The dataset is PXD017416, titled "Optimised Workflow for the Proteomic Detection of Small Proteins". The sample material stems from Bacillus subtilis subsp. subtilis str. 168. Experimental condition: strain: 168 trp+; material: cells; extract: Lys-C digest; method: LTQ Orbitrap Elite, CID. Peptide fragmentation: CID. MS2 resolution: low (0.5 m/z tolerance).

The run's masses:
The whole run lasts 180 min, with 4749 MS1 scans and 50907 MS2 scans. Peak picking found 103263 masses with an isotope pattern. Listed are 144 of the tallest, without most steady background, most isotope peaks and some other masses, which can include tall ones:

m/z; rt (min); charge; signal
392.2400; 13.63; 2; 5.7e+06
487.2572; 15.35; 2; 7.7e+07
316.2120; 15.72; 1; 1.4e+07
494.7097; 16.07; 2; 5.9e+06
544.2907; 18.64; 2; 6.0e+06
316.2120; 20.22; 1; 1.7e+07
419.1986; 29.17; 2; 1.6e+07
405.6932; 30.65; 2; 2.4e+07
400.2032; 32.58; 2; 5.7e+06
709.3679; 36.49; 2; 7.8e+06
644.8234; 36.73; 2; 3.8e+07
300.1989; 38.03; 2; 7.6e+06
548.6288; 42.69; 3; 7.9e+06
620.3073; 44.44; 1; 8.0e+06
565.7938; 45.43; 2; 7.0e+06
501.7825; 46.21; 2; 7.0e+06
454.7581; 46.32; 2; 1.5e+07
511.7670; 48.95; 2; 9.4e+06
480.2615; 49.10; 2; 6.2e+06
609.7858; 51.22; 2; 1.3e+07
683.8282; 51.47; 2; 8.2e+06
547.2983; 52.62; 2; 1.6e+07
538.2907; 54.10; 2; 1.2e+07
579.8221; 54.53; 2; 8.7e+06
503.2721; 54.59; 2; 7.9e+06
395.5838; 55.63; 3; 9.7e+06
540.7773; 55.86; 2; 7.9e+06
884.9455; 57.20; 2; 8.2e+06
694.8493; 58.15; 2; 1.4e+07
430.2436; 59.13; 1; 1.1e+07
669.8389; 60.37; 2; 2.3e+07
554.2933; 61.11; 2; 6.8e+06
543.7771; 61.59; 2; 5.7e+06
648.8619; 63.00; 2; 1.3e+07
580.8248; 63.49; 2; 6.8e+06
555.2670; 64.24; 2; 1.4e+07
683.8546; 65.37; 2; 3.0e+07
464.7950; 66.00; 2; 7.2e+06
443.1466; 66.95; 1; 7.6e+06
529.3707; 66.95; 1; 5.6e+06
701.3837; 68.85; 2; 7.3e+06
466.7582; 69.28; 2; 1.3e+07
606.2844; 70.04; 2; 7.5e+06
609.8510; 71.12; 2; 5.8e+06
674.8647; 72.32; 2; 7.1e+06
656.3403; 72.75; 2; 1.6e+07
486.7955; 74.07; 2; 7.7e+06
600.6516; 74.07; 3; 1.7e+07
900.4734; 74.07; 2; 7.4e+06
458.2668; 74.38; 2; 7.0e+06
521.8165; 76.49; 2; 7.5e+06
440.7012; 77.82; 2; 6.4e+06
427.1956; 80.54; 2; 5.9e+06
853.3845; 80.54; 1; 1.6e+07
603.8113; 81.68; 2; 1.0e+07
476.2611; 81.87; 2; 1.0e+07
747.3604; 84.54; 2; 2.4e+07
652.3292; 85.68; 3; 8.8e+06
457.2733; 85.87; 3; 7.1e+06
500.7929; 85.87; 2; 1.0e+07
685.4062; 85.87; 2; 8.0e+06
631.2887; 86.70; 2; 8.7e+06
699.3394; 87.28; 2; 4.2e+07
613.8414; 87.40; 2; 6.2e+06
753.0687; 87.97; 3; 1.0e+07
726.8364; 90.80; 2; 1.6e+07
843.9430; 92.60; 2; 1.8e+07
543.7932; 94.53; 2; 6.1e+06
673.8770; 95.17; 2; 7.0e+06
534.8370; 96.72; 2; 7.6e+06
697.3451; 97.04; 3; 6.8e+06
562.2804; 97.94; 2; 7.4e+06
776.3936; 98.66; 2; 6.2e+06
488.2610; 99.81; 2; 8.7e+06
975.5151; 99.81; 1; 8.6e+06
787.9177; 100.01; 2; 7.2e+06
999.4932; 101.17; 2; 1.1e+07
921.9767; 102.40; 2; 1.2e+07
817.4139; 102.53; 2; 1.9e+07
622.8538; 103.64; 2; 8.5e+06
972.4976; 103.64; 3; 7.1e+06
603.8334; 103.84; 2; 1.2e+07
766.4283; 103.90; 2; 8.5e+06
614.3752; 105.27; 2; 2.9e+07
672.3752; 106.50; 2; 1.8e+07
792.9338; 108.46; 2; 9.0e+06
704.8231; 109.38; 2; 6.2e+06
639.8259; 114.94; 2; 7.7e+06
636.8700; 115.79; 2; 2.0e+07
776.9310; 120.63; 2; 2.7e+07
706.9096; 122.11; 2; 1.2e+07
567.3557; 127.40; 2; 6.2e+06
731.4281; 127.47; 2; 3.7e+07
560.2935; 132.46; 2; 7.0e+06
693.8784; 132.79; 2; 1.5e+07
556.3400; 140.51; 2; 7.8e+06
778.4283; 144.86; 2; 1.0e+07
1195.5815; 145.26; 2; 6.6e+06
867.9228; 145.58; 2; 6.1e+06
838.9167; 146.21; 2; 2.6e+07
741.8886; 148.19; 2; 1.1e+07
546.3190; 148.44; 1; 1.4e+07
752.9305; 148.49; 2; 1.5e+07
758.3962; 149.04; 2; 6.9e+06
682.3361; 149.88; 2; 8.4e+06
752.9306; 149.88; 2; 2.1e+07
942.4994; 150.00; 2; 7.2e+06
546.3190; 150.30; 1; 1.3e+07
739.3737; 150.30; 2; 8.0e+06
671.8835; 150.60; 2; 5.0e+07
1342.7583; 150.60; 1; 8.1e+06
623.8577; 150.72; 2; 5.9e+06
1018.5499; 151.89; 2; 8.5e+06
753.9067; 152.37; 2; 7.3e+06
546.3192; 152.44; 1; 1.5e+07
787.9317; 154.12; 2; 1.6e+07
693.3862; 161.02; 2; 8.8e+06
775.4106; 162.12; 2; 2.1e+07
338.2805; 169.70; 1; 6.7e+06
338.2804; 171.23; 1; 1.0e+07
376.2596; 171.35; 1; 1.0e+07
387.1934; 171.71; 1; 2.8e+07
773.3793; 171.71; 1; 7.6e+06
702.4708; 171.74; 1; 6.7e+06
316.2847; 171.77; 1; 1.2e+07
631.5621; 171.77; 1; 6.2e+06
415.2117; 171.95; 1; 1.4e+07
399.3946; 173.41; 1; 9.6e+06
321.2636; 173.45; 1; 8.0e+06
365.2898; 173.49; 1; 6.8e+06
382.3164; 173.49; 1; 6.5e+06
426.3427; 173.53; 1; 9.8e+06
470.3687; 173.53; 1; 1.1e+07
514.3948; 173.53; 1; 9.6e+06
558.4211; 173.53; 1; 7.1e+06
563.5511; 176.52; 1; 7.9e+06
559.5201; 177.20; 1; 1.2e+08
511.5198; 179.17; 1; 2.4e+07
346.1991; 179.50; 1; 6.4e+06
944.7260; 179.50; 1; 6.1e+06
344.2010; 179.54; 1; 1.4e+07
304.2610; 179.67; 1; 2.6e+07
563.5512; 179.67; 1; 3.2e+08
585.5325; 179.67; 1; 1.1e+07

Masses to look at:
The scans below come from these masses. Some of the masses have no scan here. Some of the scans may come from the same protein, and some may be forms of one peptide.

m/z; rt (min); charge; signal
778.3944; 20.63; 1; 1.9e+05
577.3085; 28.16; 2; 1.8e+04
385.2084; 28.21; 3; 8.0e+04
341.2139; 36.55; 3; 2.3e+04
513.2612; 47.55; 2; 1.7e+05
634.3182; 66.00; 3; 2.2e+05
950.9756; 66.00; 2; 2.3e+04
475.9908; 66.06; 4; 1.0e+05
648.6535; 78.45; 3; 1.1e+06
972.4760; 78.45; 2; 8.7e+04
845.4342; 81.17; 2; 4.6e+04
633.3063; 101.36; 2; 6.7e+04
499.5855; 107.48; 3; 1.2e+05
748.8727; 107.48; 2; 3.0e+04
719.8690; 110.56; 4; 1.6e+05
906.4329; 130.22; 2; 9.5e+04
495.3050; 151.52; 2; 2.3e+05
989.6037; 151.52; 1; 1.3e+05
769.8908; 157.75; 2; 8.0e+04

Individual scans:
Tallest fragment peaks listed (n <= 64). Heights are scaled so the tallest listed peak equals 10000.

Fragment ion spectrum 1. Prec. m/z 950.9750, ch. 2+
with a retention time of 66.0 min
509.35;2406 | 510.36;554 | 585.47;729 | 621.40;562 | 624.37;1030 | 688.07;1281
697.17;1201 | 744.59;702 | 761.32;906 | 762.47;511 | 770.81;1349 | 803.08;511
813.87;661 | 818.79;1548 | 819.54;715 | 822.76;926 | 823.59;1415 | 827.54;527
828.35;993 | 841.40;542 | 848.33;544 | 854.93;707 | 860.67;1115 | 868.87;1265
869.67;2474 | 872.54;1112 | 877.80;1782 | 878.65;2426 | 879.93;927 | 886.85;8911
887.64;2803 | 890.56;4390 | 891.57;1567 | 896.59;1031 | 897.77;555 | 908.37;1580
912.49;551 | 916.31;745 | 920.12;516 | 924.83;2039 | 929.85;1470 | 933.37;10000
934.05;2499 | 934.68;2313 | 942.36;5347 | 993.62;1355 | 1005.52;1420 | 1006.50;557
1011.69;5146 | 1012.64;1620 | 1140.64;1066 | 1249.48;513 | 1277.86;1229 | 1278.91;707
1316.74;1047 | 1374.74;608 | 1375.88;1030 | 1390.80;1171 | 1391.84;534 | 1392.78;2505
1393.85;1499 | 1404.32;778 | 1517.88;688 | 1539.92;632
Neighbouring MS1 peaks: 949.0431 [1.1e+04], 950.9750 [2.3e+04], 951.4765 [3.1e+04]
Sequence: EVRLSPTIDEHDFNTK
Confidence in the match: 99%
Other candidates: none
Protein: Translation initiation factor IF-3 (infC, P55872)
Peaks accounted for: [(509.35, "y4"), (510.36, "y4 isotope"), (585.47, "b5"), (624.37, "y5"), (697.17, "b12^2"), (761.32, "y6"), (762.47, "y6 isotope"), (872.54, "y7-H2O"), (878.65, "b8-H2O"), (886.85, "y15^2"), (890.56, "y7"), (891.57, "y7 isotope"), (896.59, "b8"), (897.77, "b8 isotope"), (942.36, "precursor-H2O^2"), (993.62, "b9-H2O"), (1005.52, "y8"), (1006.50, "y8 isotope"), (1011.69, "b9"), (1012.64, "b9 isotope"), (1140.64, "b10"), (1277.86, "b11"), (1278.91, "b11 isotope"), (1316.74, "y11"), (1374.74, "b12-H2O"), (1392.78, "b12"), (1393.85, "b12 isotope"), (1539.92, "b13")]

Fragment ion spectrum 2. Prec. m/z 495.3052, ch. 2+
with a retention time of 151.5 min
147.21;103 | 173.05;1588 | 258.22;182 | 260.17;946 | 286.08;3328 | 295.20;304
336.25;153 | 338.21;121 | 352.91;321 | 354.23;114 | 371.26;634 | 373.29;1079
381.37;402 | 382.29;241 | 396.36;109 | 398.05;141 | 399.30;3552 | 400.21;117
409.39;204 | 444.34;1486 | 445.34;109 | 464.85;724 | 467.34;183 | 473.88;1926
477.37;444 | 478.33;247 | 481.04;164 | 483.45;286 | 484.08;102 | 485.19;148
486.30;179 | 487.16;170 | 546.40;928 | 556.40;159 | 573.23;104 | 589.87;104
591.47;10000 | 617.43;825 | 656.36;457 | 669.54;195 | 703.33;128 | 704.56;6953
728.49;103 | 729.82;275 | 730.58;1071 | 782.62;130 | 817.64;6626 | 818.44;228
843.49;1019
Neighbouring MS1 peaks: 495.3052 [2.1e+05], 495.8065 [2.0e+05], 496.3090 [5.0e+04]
Sequence: [+43.0058]-ELIFAILK
Confidence in the match: 90%
Other candidates: none
Protein: Transcription termination factor Rho (rho, Q03222)
Peaks accounted for: [(147.21, "y1"), (173.05, "b1"), (260.17, "y2"), (286.08, "b2"), (352.91, "y6^2"), (371.26, "a3"), (373.29, "y3"), (381.37, "b3-H2O"), (399.30, "b3"), (400.21, "b3 isotope"), (409.39, "y7^2"), (444.34, "y4"), (445.34, "y4 isotope"), (546.40, "b4"), (591.47, "y5"), (617.43, "b5"), (704.56, "y6"), (730.58, "b6"), (817.64, "y7"), (818.44, "y7 isotope"), (843.49, "b7")]

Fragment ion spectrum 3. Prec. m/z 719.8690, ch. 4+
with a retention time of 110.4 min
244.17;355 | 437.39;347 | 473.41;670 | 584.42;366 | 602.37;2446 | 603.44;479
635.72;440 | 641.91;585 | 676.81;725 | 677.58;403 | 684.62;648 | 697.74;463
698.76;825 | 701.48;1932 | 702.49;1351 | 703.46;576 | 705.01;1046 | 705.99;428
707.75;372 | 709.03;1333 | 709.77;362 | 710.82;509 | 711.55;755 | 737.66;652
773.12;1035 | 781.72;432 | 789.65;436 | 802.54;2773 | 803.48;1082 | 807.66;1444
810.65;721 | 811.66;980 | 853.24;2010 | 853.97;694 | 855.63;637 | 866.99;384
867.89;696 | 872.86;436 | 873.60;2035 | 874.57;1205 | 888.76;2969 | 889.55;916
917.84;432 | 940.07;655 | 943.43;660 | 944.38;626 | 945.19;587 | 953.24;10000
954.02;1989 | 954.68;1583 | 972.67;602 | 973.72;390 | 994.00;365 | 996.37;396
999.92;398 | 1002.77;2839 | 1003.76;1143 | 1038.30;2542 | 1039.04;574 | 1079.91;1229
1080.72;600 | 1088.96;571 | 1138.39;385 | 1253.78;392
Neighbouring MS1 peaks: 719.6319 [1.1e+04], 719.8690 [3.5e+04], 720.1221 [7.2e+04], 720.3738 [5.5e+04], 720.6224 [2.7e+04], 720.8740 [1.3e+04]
Sequence: [+43.0058]-EIGQRVLDRFSEAC[+57.0215]AEVATVETKPK
Confidence in the match: 85%
Other candidates: something unlisted (15%)
Protein: Translation initiation factor IF-3 (infC, P55872)
Peaks accounted for: [(244.17, "y2"), (437.39, "y8^2"), (473.41, "y4"), (584.42, "y5-H2O"), (602.37, "y5"), (603.44, "y5 isotope"), (701.48, "y6"), (737.66, "b12^2"), (773.12, "b13^2"), (802.54, "y7"), (803.48, "y7 isotope"), (810.65, "y15^2"), (853.24, "b14^2"), (855.63, "y8-H2O"), (873.60, "y8"), (874.57, "y8 isotope"), (888.76, "b15^2"), (953.24, "b16^2"), (954.68, "b8 or y9-H2O"), (972.67, "y9"), (973.72, "y9 isotope"), (1002.77, "b17^2"), (1038.30, "b18^2")]

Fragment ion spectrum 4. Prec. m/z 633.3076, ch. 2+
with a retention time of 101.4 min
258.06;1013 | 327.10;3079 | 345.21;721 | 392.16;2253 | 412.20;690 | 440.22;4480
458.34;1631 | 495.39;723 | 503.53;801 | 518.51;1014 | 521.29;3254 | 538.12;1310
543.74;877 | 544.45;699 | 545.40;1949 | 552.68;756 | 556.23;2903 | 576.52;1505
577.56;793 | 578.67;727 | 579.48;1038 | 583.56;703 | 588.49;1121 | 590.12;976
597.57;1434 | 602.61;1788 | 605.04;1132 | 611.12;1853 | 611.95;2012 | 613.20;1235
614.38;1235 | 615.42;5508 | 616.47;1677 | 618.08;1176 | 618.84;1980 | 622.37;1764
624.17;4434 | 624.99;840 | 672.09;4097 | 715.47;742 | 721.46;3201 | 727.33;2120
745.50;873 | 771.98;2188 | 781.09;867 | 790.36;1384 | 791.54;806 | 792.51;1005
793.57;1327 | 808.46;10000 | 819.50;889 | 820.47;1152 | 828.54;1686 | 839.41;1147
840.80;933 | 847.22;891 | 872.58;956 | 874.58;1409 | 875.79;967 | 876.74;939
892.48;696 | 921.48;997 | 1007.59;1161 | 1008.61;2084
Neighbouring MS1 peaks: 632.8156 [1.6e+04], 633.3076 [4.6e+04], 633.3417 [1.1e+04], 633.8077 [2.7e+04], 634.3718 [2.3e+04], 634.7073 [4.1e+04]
Sequence: [+43.0058]-DVSISSLENMK
Confidence in the match: 85%
Other candidates: something unlisted (15%)
Protein: Transcription termination factor Rho (rho, Q03222)
Peaks accounted for: [(258.06, "b2"), (345.21, "b3"), (392.16, "y3"), (440.22, "b4-H2O"), (458.34, "b4"), (521.29, "y4"), (545.40, "b5"), (624.17, "precursor-H2O^2"), (721.46, "y6"), (745.50, "b7"), (808.46, "y7"), (874.58, "b8"), (921.48, "y8"), (1008.61, "y9")]

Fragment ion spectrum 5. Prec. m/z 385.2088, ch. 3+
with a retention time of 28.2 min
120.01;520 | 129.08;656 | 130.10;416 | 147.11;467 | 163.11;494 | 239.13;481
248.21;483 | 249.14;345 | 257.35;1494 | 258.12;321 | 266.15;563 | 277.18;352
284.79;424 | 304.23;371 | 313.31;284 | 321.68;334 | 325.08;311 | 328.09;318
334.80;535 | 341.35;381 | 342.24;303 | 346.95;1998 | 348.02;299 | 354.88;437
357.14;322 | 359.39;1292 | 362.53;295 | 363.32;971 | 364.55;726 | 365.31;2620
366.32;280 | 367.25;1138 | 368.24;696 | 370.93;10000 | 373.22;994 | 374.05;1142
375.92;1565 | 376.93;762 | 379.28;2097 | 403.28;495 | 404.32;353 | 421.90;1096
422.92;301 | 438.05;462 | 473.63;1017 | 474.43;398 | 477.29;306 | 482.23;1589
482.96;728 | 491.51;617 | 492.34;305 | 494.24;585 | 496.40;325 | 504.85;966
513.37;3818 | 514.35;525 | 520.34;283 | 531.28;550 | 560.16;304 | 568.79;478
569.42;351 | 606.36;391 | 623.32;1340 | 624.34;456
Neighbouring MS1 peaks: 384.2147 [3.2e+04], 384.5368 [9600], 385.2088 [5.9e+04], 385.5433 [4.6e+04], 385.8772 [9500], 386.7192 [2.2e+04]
Sequence: [+43.0058]-FRFEQQKK
Confidence in the match: 90%
Other candidates: none
Protein: Translation initiation factor IF-3 (infC, P55872)
Peaks accounted for: [(120.01, "Imm-F"), (147.11, "y1"), (163.11, "a1"), (346.95, "b2"), (367.25, "b5-H2O^2"), (379.28, "precursor-H2O^3"), (403.28, "y3"), (482.23, "y7^2"), (494.24, "b3"), (531.28, "y4"), (623.32, "b4"), (624.34, "b4 isotope")]

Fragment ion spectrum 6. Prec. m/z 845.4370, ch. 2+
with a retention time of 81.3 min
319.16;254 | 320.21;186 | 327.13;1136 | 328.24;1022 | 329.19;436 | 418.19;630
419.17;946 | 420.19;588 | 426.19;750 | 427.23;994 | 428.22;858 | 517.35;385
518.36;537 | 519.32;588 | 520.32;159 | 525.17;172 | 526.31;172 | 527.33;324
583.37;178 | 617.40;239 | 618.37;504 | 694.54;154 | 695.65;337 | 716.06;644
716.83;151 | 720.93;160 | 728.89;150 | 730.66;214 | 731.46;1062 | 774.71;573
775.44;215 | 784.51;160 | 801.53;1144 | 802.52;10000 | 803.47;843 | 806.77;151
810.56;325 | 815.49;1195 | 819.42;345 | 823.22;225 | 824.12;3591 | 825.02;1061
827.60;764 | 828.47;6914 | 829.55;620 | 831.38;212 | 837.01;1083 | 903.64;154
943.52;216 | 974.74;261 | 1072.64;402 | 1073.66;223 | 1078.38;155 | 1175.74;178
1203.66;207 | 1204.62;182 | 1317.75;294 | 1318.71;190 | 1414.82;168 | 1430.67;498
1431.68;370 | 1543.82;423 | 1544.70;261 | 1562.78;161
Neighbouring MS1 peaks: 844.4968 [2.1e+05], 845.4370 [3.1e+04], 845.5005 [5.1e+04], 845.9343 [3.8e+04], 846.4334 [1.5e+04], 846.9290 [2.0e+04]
Sequence: [+43.0058]-VSASAQEAREMNILK
Confidence in the match: 30%
Other candidates: something unlisted (70%)
Protein: Probable 3-hydroxyacyl-CoA dehydrogenase (fadN, O32178), if the peptide is right
Peaks accounted for: [(618.37, "y5"), (695.65, "y12^2"), (943.52, "b9"), (974.74, "y8"), (1072.64, "b10"), (1073.66, "b10 isotope"), (1203.66, "b11"), (1204.62, "b11 isotope"), (1317.75, "b12"), (1318.71, "b12 isotope"), (1430.67, "b13"), (1431.68, "b13 isotope"), (1543.82, "b14"), (1544.70, "b14 isotope")]

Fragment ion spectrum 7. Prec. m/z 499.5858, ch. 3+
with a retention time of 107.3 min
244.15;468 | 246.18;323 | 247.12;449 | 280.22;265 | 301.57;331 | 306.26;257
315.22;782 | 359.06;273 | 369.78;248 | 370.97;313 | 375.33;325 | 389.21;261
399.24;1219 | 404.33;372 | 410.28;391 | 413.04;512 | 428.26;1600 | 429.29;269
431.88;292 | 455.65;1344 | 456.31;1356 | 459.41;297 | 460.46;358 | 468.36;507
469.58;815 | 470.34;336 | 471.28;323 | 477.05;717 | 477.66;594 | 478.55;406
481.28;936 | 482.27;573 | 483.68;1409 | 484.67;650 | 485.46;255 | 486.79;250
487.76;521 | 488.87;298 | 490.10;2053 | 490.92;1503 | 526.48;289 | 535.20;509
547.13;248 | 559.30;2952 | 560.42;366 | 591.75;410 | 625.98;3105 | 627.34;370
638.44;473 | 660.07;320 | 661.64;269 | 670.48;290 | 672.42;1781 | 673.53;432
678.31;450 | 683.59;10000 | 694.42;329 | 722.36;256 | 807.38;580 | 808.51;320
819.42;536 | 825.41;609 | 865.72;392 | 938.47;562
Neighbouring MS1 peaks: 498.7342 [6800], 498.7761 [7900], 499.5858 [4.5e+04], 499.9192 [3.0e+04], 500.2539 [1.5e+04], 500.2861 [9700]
Sequence: MDGRSMFLMLAPK
Confidence in the match: 99%
Other candidates: none
Protein: Translation initiation factor IF-3 (infC, P55872)
Peaks accounted for: [(244.15, "y2"), (247.12, "b2"), (315.22, "y3"), (428.26, "y4"), (429.29, "y4 isotope"), (456.31, "y12^3"), (469.58, "b8^2"), (535.20, "b9^2"), (559.30, "y5"), (560.42, "y5 isotope"), (591.75, "b10^2"), (625.98, "y11^2"), (627.34, "b11^2"), (672.42, "y6"), (673.53, "y6 isotope"), (678.31, "b6"), (683.59, "y12^2"), (807.38, "b7-H2O"), (808.51, "b7-H2O isotope"), (819.42, "y7"), (825.41, "b7"), (938.47, "b8")]

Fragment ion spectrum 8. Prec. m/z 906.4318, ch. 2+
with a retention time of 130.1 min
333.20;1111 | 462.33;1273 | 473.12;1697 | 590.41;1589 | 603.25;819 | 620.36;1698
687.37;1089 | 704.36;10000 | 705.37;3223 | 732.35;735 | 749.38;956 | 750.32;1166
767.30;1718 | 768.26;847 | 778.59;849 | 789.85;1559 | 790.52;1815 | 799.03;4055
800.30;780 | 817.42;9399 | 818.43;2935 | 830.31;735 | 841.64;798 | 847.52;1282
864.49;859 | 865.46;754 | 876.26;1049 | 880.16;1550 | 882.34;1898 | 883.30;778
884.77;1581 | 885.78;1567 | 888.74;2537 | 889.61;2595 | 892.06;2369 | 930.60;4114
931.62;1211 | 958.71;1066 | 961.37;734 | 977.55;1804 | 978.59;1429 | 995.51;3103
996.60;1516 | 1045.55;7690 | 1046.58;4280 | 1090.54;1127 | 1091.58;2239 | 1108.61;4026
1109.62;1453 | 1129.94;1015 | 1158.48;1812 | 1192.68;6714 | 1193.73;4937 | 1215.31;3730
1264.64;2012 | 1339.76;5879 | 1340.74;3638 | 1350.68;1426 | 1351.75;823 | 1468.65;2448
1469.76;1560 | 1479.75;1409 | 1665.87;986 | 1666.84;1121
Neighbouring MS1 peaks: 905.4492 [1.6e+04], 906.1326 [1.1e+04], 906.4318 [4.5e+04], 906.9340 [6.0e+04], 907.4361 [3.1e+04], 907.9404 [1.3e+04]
Sequence: TNQEFFDILNQEWK
Confidence in the match: 99%
Other candidates: none
Protein: Transcription termination factor Rho (rho, Q03222)
Peaks accounted for: [(333.20, "y2"), (462.33, "y3"), (473.12, "b4"), (590.41, "y4"), (603.25, "b5-NH3"), (620.36, "b5"), (687.37, "y5-NH3"), (704.36, "y5"), (705.37, "y5 isotope"), (749.38, "b6-H2O"), (750.32, "b6-NH3"), (767.30, "b6"), (768.26, "b6 isotope"), (799.03, "y12^2"), (800.30, "y6-NH3"), (817.42, "y6"), (818.43, "y6 isotope"), (864.49, "b7-H2O"), (882.34, "b7"), (883.30, "b7 isotope"), (930.60, "y7"), (931.62, "y7 isotope"), (977.55, "b8-H2O"), (978.59, "b8-H2O isotope"), (995.51, "b8"), (996.60, "b8 isotope"), (1045.55, "y8"), (1046.58, "y8 isotope"), (1090.54, "b9-H2O"), (1091.58, "b9-NH3"), (1108.61, "b9"), (1109.62, "b9 isotope"), (1192.68, "y9"), (1193.73, "y9 isotope"), (1339.76, "y10"), (1340.74, "y10 isotope"), (1350.68, "b11"), (1351.75, "b11 isotope"), (1468.65, "y11"), (1469.76, "y11 isotope"), (1479.75, "b12"), (1665.87, "b13"), (1666.84, "b13 isotope")]

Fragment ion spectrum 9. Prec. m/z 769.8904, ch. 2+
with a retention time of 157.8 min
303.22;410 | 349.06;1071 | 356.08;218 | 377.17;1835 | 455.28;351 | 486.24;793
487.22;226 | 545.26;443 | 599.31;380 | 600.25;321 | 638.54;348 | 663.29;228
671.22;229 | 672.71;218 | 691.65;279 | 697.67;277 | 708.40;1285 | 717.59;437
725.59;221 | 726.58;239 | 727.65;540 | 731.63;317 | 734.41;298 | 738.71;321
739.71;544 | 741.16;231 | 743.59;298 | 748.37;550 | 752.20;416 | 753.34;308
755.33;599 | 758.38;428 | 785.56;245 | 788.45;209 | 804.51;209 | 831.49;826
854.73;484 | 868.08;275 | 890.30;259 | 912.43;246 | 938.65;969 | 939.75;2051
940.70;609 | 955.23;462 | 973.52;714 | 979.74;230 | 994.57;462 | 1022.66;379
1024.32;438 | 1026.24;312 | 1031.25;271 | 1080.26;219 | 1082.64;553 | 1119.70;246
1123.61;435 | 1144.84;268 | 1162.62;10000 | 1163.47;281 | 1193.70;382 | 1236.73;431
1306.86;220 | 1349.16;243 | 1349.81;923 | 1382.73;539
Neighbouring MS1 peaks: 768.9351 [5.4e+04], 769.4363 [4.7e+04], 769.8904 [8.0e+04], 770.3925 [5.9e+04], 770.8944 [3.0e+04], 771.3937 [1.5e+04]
Sequence: [+43.0058]-MKALIYSDDRAGR
Confidence in the match: 35%
Other candidates: something unlisted (65%)
Protein: Probable 3-hydroxyacyl-CoA dehydrogenase (fadN, O32178), if the peptide is right
Peaks accounted for: [(758.38, "y7-H2O"), (939.75, "y8"), (940.70, "y8 isotope")]

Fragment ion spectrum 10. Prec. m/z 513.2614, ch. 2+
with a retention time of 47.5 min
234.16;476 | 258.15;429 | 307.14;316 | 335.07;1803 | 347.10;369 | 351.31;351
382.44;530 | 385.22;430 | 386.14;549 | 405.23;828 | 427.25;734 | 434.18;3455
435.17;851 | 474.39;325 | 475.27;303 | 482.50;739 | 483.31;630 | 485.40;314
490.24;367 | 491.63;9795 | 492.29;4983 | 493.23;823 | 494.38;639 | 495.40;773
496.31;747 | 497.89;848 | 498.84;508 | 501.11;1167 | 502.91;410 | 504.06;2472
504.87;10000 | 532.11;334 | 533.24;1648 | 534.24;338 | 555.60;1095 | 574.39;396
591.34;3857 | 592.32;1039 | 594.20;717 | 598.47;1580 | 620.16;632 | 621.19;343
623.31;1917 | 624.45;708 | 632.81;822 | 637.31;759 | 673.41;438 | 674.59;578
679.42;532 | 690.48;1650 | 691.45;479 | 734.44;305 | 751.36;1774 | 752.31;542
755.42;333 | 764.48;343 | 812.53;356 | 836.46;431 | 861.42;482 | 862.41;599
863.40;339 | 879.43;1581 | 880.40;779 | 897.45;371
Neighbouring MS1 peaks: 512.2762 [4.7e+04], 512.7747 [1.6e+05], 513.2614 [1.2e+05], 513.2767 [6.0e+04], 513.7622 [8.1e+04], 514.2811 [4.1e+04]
Sequence: [+43.0058]-FRFEQQK
Confidence in the match: 75%
Other candidates: something unlisted (25%)
Protein: Translation initiation factor IF-3 (infC, P55872), if the peptide is right
Peaks accounted for: [(347.10, "b2"), (385.22, "y3-H2O"), (504.06, "precursor-H2O^2"), (623.31, "b4"), (624.45, "b4 isotope"), (679.42, "y5"), (751.36, "b5"), (752.31, "b5 isotope"), (861.42, "b6-H2O"), (862.41, "b6-NH3"), (863.40, "b6-NH3 isotope"), (879.43, "b6"), (880.40, "b6 isotope")]

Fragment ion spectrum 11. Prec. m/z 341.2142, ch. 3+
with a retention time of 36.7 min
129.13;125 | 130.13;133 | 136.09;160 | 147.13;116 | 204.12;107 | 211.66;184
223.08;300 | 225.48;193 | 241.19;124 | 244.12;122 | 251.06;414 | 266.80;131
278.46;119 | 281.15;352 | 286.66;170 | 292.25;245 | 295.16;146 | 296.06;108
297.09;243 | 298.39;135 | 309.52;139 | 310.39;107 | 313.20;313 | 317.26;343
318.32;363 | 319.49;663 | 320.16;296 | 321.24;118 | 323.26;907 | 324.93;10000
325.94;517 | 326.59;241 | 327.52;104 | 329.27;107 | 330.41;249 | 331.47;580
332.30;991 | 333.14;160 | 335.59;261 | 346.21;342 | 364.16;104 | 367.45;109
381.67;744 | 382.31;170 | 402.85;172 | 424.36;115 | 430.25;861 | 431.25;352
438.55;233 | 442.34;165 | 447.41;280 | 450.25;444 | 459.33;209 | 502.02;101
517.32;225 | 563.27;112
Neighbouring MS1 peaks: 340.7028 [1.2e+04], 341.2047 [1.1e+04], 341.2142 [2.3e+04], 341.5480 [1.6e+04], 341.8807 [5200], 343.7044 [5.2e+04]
Sequence: [+43.0058]-RIHLQALK
Confidence in the match: 85%
Other candidates: something unlisted (15%)
Protein: Probable 3-hydroxyacyl-CoA dehydrogenase (fadN, O32178)
Peaks accounted for: [(430.25, "b7-NH3^2"), (450.25, "b3"), (459.33, "y4")]

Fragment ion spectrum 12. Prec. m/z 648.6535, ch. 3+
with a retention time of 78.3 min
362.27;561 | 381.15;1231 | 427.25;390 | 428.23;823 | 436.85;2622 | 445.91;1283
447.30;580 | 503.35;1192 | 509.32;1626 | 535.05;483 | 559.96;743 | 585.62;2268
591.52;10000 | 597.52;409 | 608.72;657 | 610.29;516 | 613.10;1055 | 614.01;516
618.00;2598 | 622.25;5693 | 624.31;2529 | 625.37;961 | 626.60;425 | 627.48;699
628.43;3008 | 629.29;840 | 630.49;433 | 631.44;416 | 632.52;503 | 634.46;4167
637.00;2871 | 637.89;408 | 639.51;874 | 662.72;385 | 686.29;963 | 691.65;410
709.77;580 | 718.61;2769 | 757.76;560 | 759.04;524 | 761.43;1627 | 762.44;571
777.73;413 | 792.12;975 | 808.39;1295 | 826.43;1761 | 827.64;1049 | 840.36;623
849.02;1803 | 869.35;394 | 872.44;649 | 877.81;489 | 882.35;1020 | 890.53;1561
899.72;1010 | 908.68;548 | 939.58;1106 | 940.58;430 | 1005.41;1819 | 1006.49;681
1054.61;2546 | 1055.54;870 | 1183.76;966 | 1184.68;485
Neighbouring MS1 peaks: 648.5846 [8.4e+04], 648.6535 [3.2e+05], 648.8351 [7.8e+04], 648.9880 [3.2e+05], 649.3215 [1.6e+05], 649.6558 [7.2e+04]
Against scan 1, the neutral mass is about 43.00 Da heavier. Recurring here: scan 1's y4, y5, y6, y7 and y8. Shifted by that mass, divided by the ion's charge: that scan's b5 to 628.43, b8 to 939.58, b9 to 1054.61, b10 to 1183.76, b12^2 to 718.61.
Sequence: [+43.0058]-EVRLSPTIDEHDFNTK
Confidence in the match: 85%
Other candidates: something unlisted (15%)
Protein: Translation initiation factor IF-3 (infC, P55872)
Peaks accounted for: [(362.27, "y3"), (381.15, "y6^2"), (428.23, "b3"), (445.91, "y7^2"), (503.35, "y8^2"), (509.32, "y4"), (559.96, "y9^2"), (591.52, "y15^3"), (624.31, "y5"), (625.37, "y5 isotope"), (628.43, "b5"), (629.29, "b5 isotope"), (718.61, "b12^2"), (759.04, "y13^2"), (761.43, "y6"), (762.44, "y6 isotope"), (792.12, "b13^2"), (808.39, "b7-H2O"), (826.43, "b7"), (849.02, "b14^2"), (872.44, "y7-H2O"), (890.53, "y7"), (899.72, "b15^2"), (939.58, "b8"), (940.58, "b8 isotope"), (1005.41, "y8"), (1006.49, "y8 isotope"), (1054.61, "b9"), (1055.54, "b9 isotope"), (1183.76, "b10"), (1184.68, "b10 isotope")]

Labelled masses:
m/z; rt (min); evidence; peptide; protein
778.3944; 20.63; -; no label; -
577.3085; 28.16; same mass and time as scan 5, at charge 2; [+43.0058]-FRFEQQKK; infC
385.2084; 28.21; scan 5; [+43.0058]-FRFEQQKK; infC
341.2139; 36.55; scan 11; [+43.0058]-RIHLQALK; fadN
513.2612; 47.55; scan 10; [+43.0058]-FRFEQQK (uncertain); infC, if the peptide is right
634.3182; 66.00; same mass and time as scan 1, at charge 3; EVRLSPTIDEHDFNTK; infC
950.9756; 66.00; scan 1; EVRLSPTIDEHDFNTK; infC
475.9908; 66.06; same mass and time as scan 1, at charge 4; EVRLSPTIDEHDFNTK; infC
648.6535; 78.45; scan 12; [+43.0058]-EVRLSPTIDEHDFNTK; infC
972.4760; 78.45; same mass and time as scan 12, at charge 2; [+43.0058]-EVRLSPTIDEHDFNTK; infC
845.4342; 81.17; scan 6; [+43.0058]-VSASAQEAREMNILK (only a guess); fadN, if the peptide is right
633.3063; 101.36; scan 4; [+43.0058]-DVSISSLENMK; rho
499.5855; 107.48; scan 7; MDGRSMFLMLAPK; infC
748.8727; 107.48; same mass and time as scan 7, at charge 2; MDGRSMFLMLAPK; infC
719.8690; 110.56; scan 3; [+43.0058]-EIGQRVLDRFSEAC[+57.0215]AEVATVETKPK; infC
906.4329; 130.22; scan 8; TNQEFFDILNQEWK; rho
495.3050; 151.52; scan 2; [+43.0058]-ELIFAILK; rho
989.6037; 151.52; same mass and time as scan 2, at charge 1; [+43.0058]-ELIFAILK; rho
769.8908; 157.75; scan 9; [+43.0058]-MKALIYSDDRAGR (only a guess); fadN, if the peptide is right

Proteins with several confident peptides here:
- Scans 1, 3, 5, 7 and 12: 4 peptides of Translation initiation factor IF-3 (infC, P55872). These scans cover residues 66-73, 88-103 and 132-169 of its 173 residues. Scan 10 may belong here too.
- Scans 2, 4 and 8: 3 peptides of Transcription termination factor Rho (rho, Q03222). These scans cover residues 3-13, 36-43 and 405-418 of its 427 residues.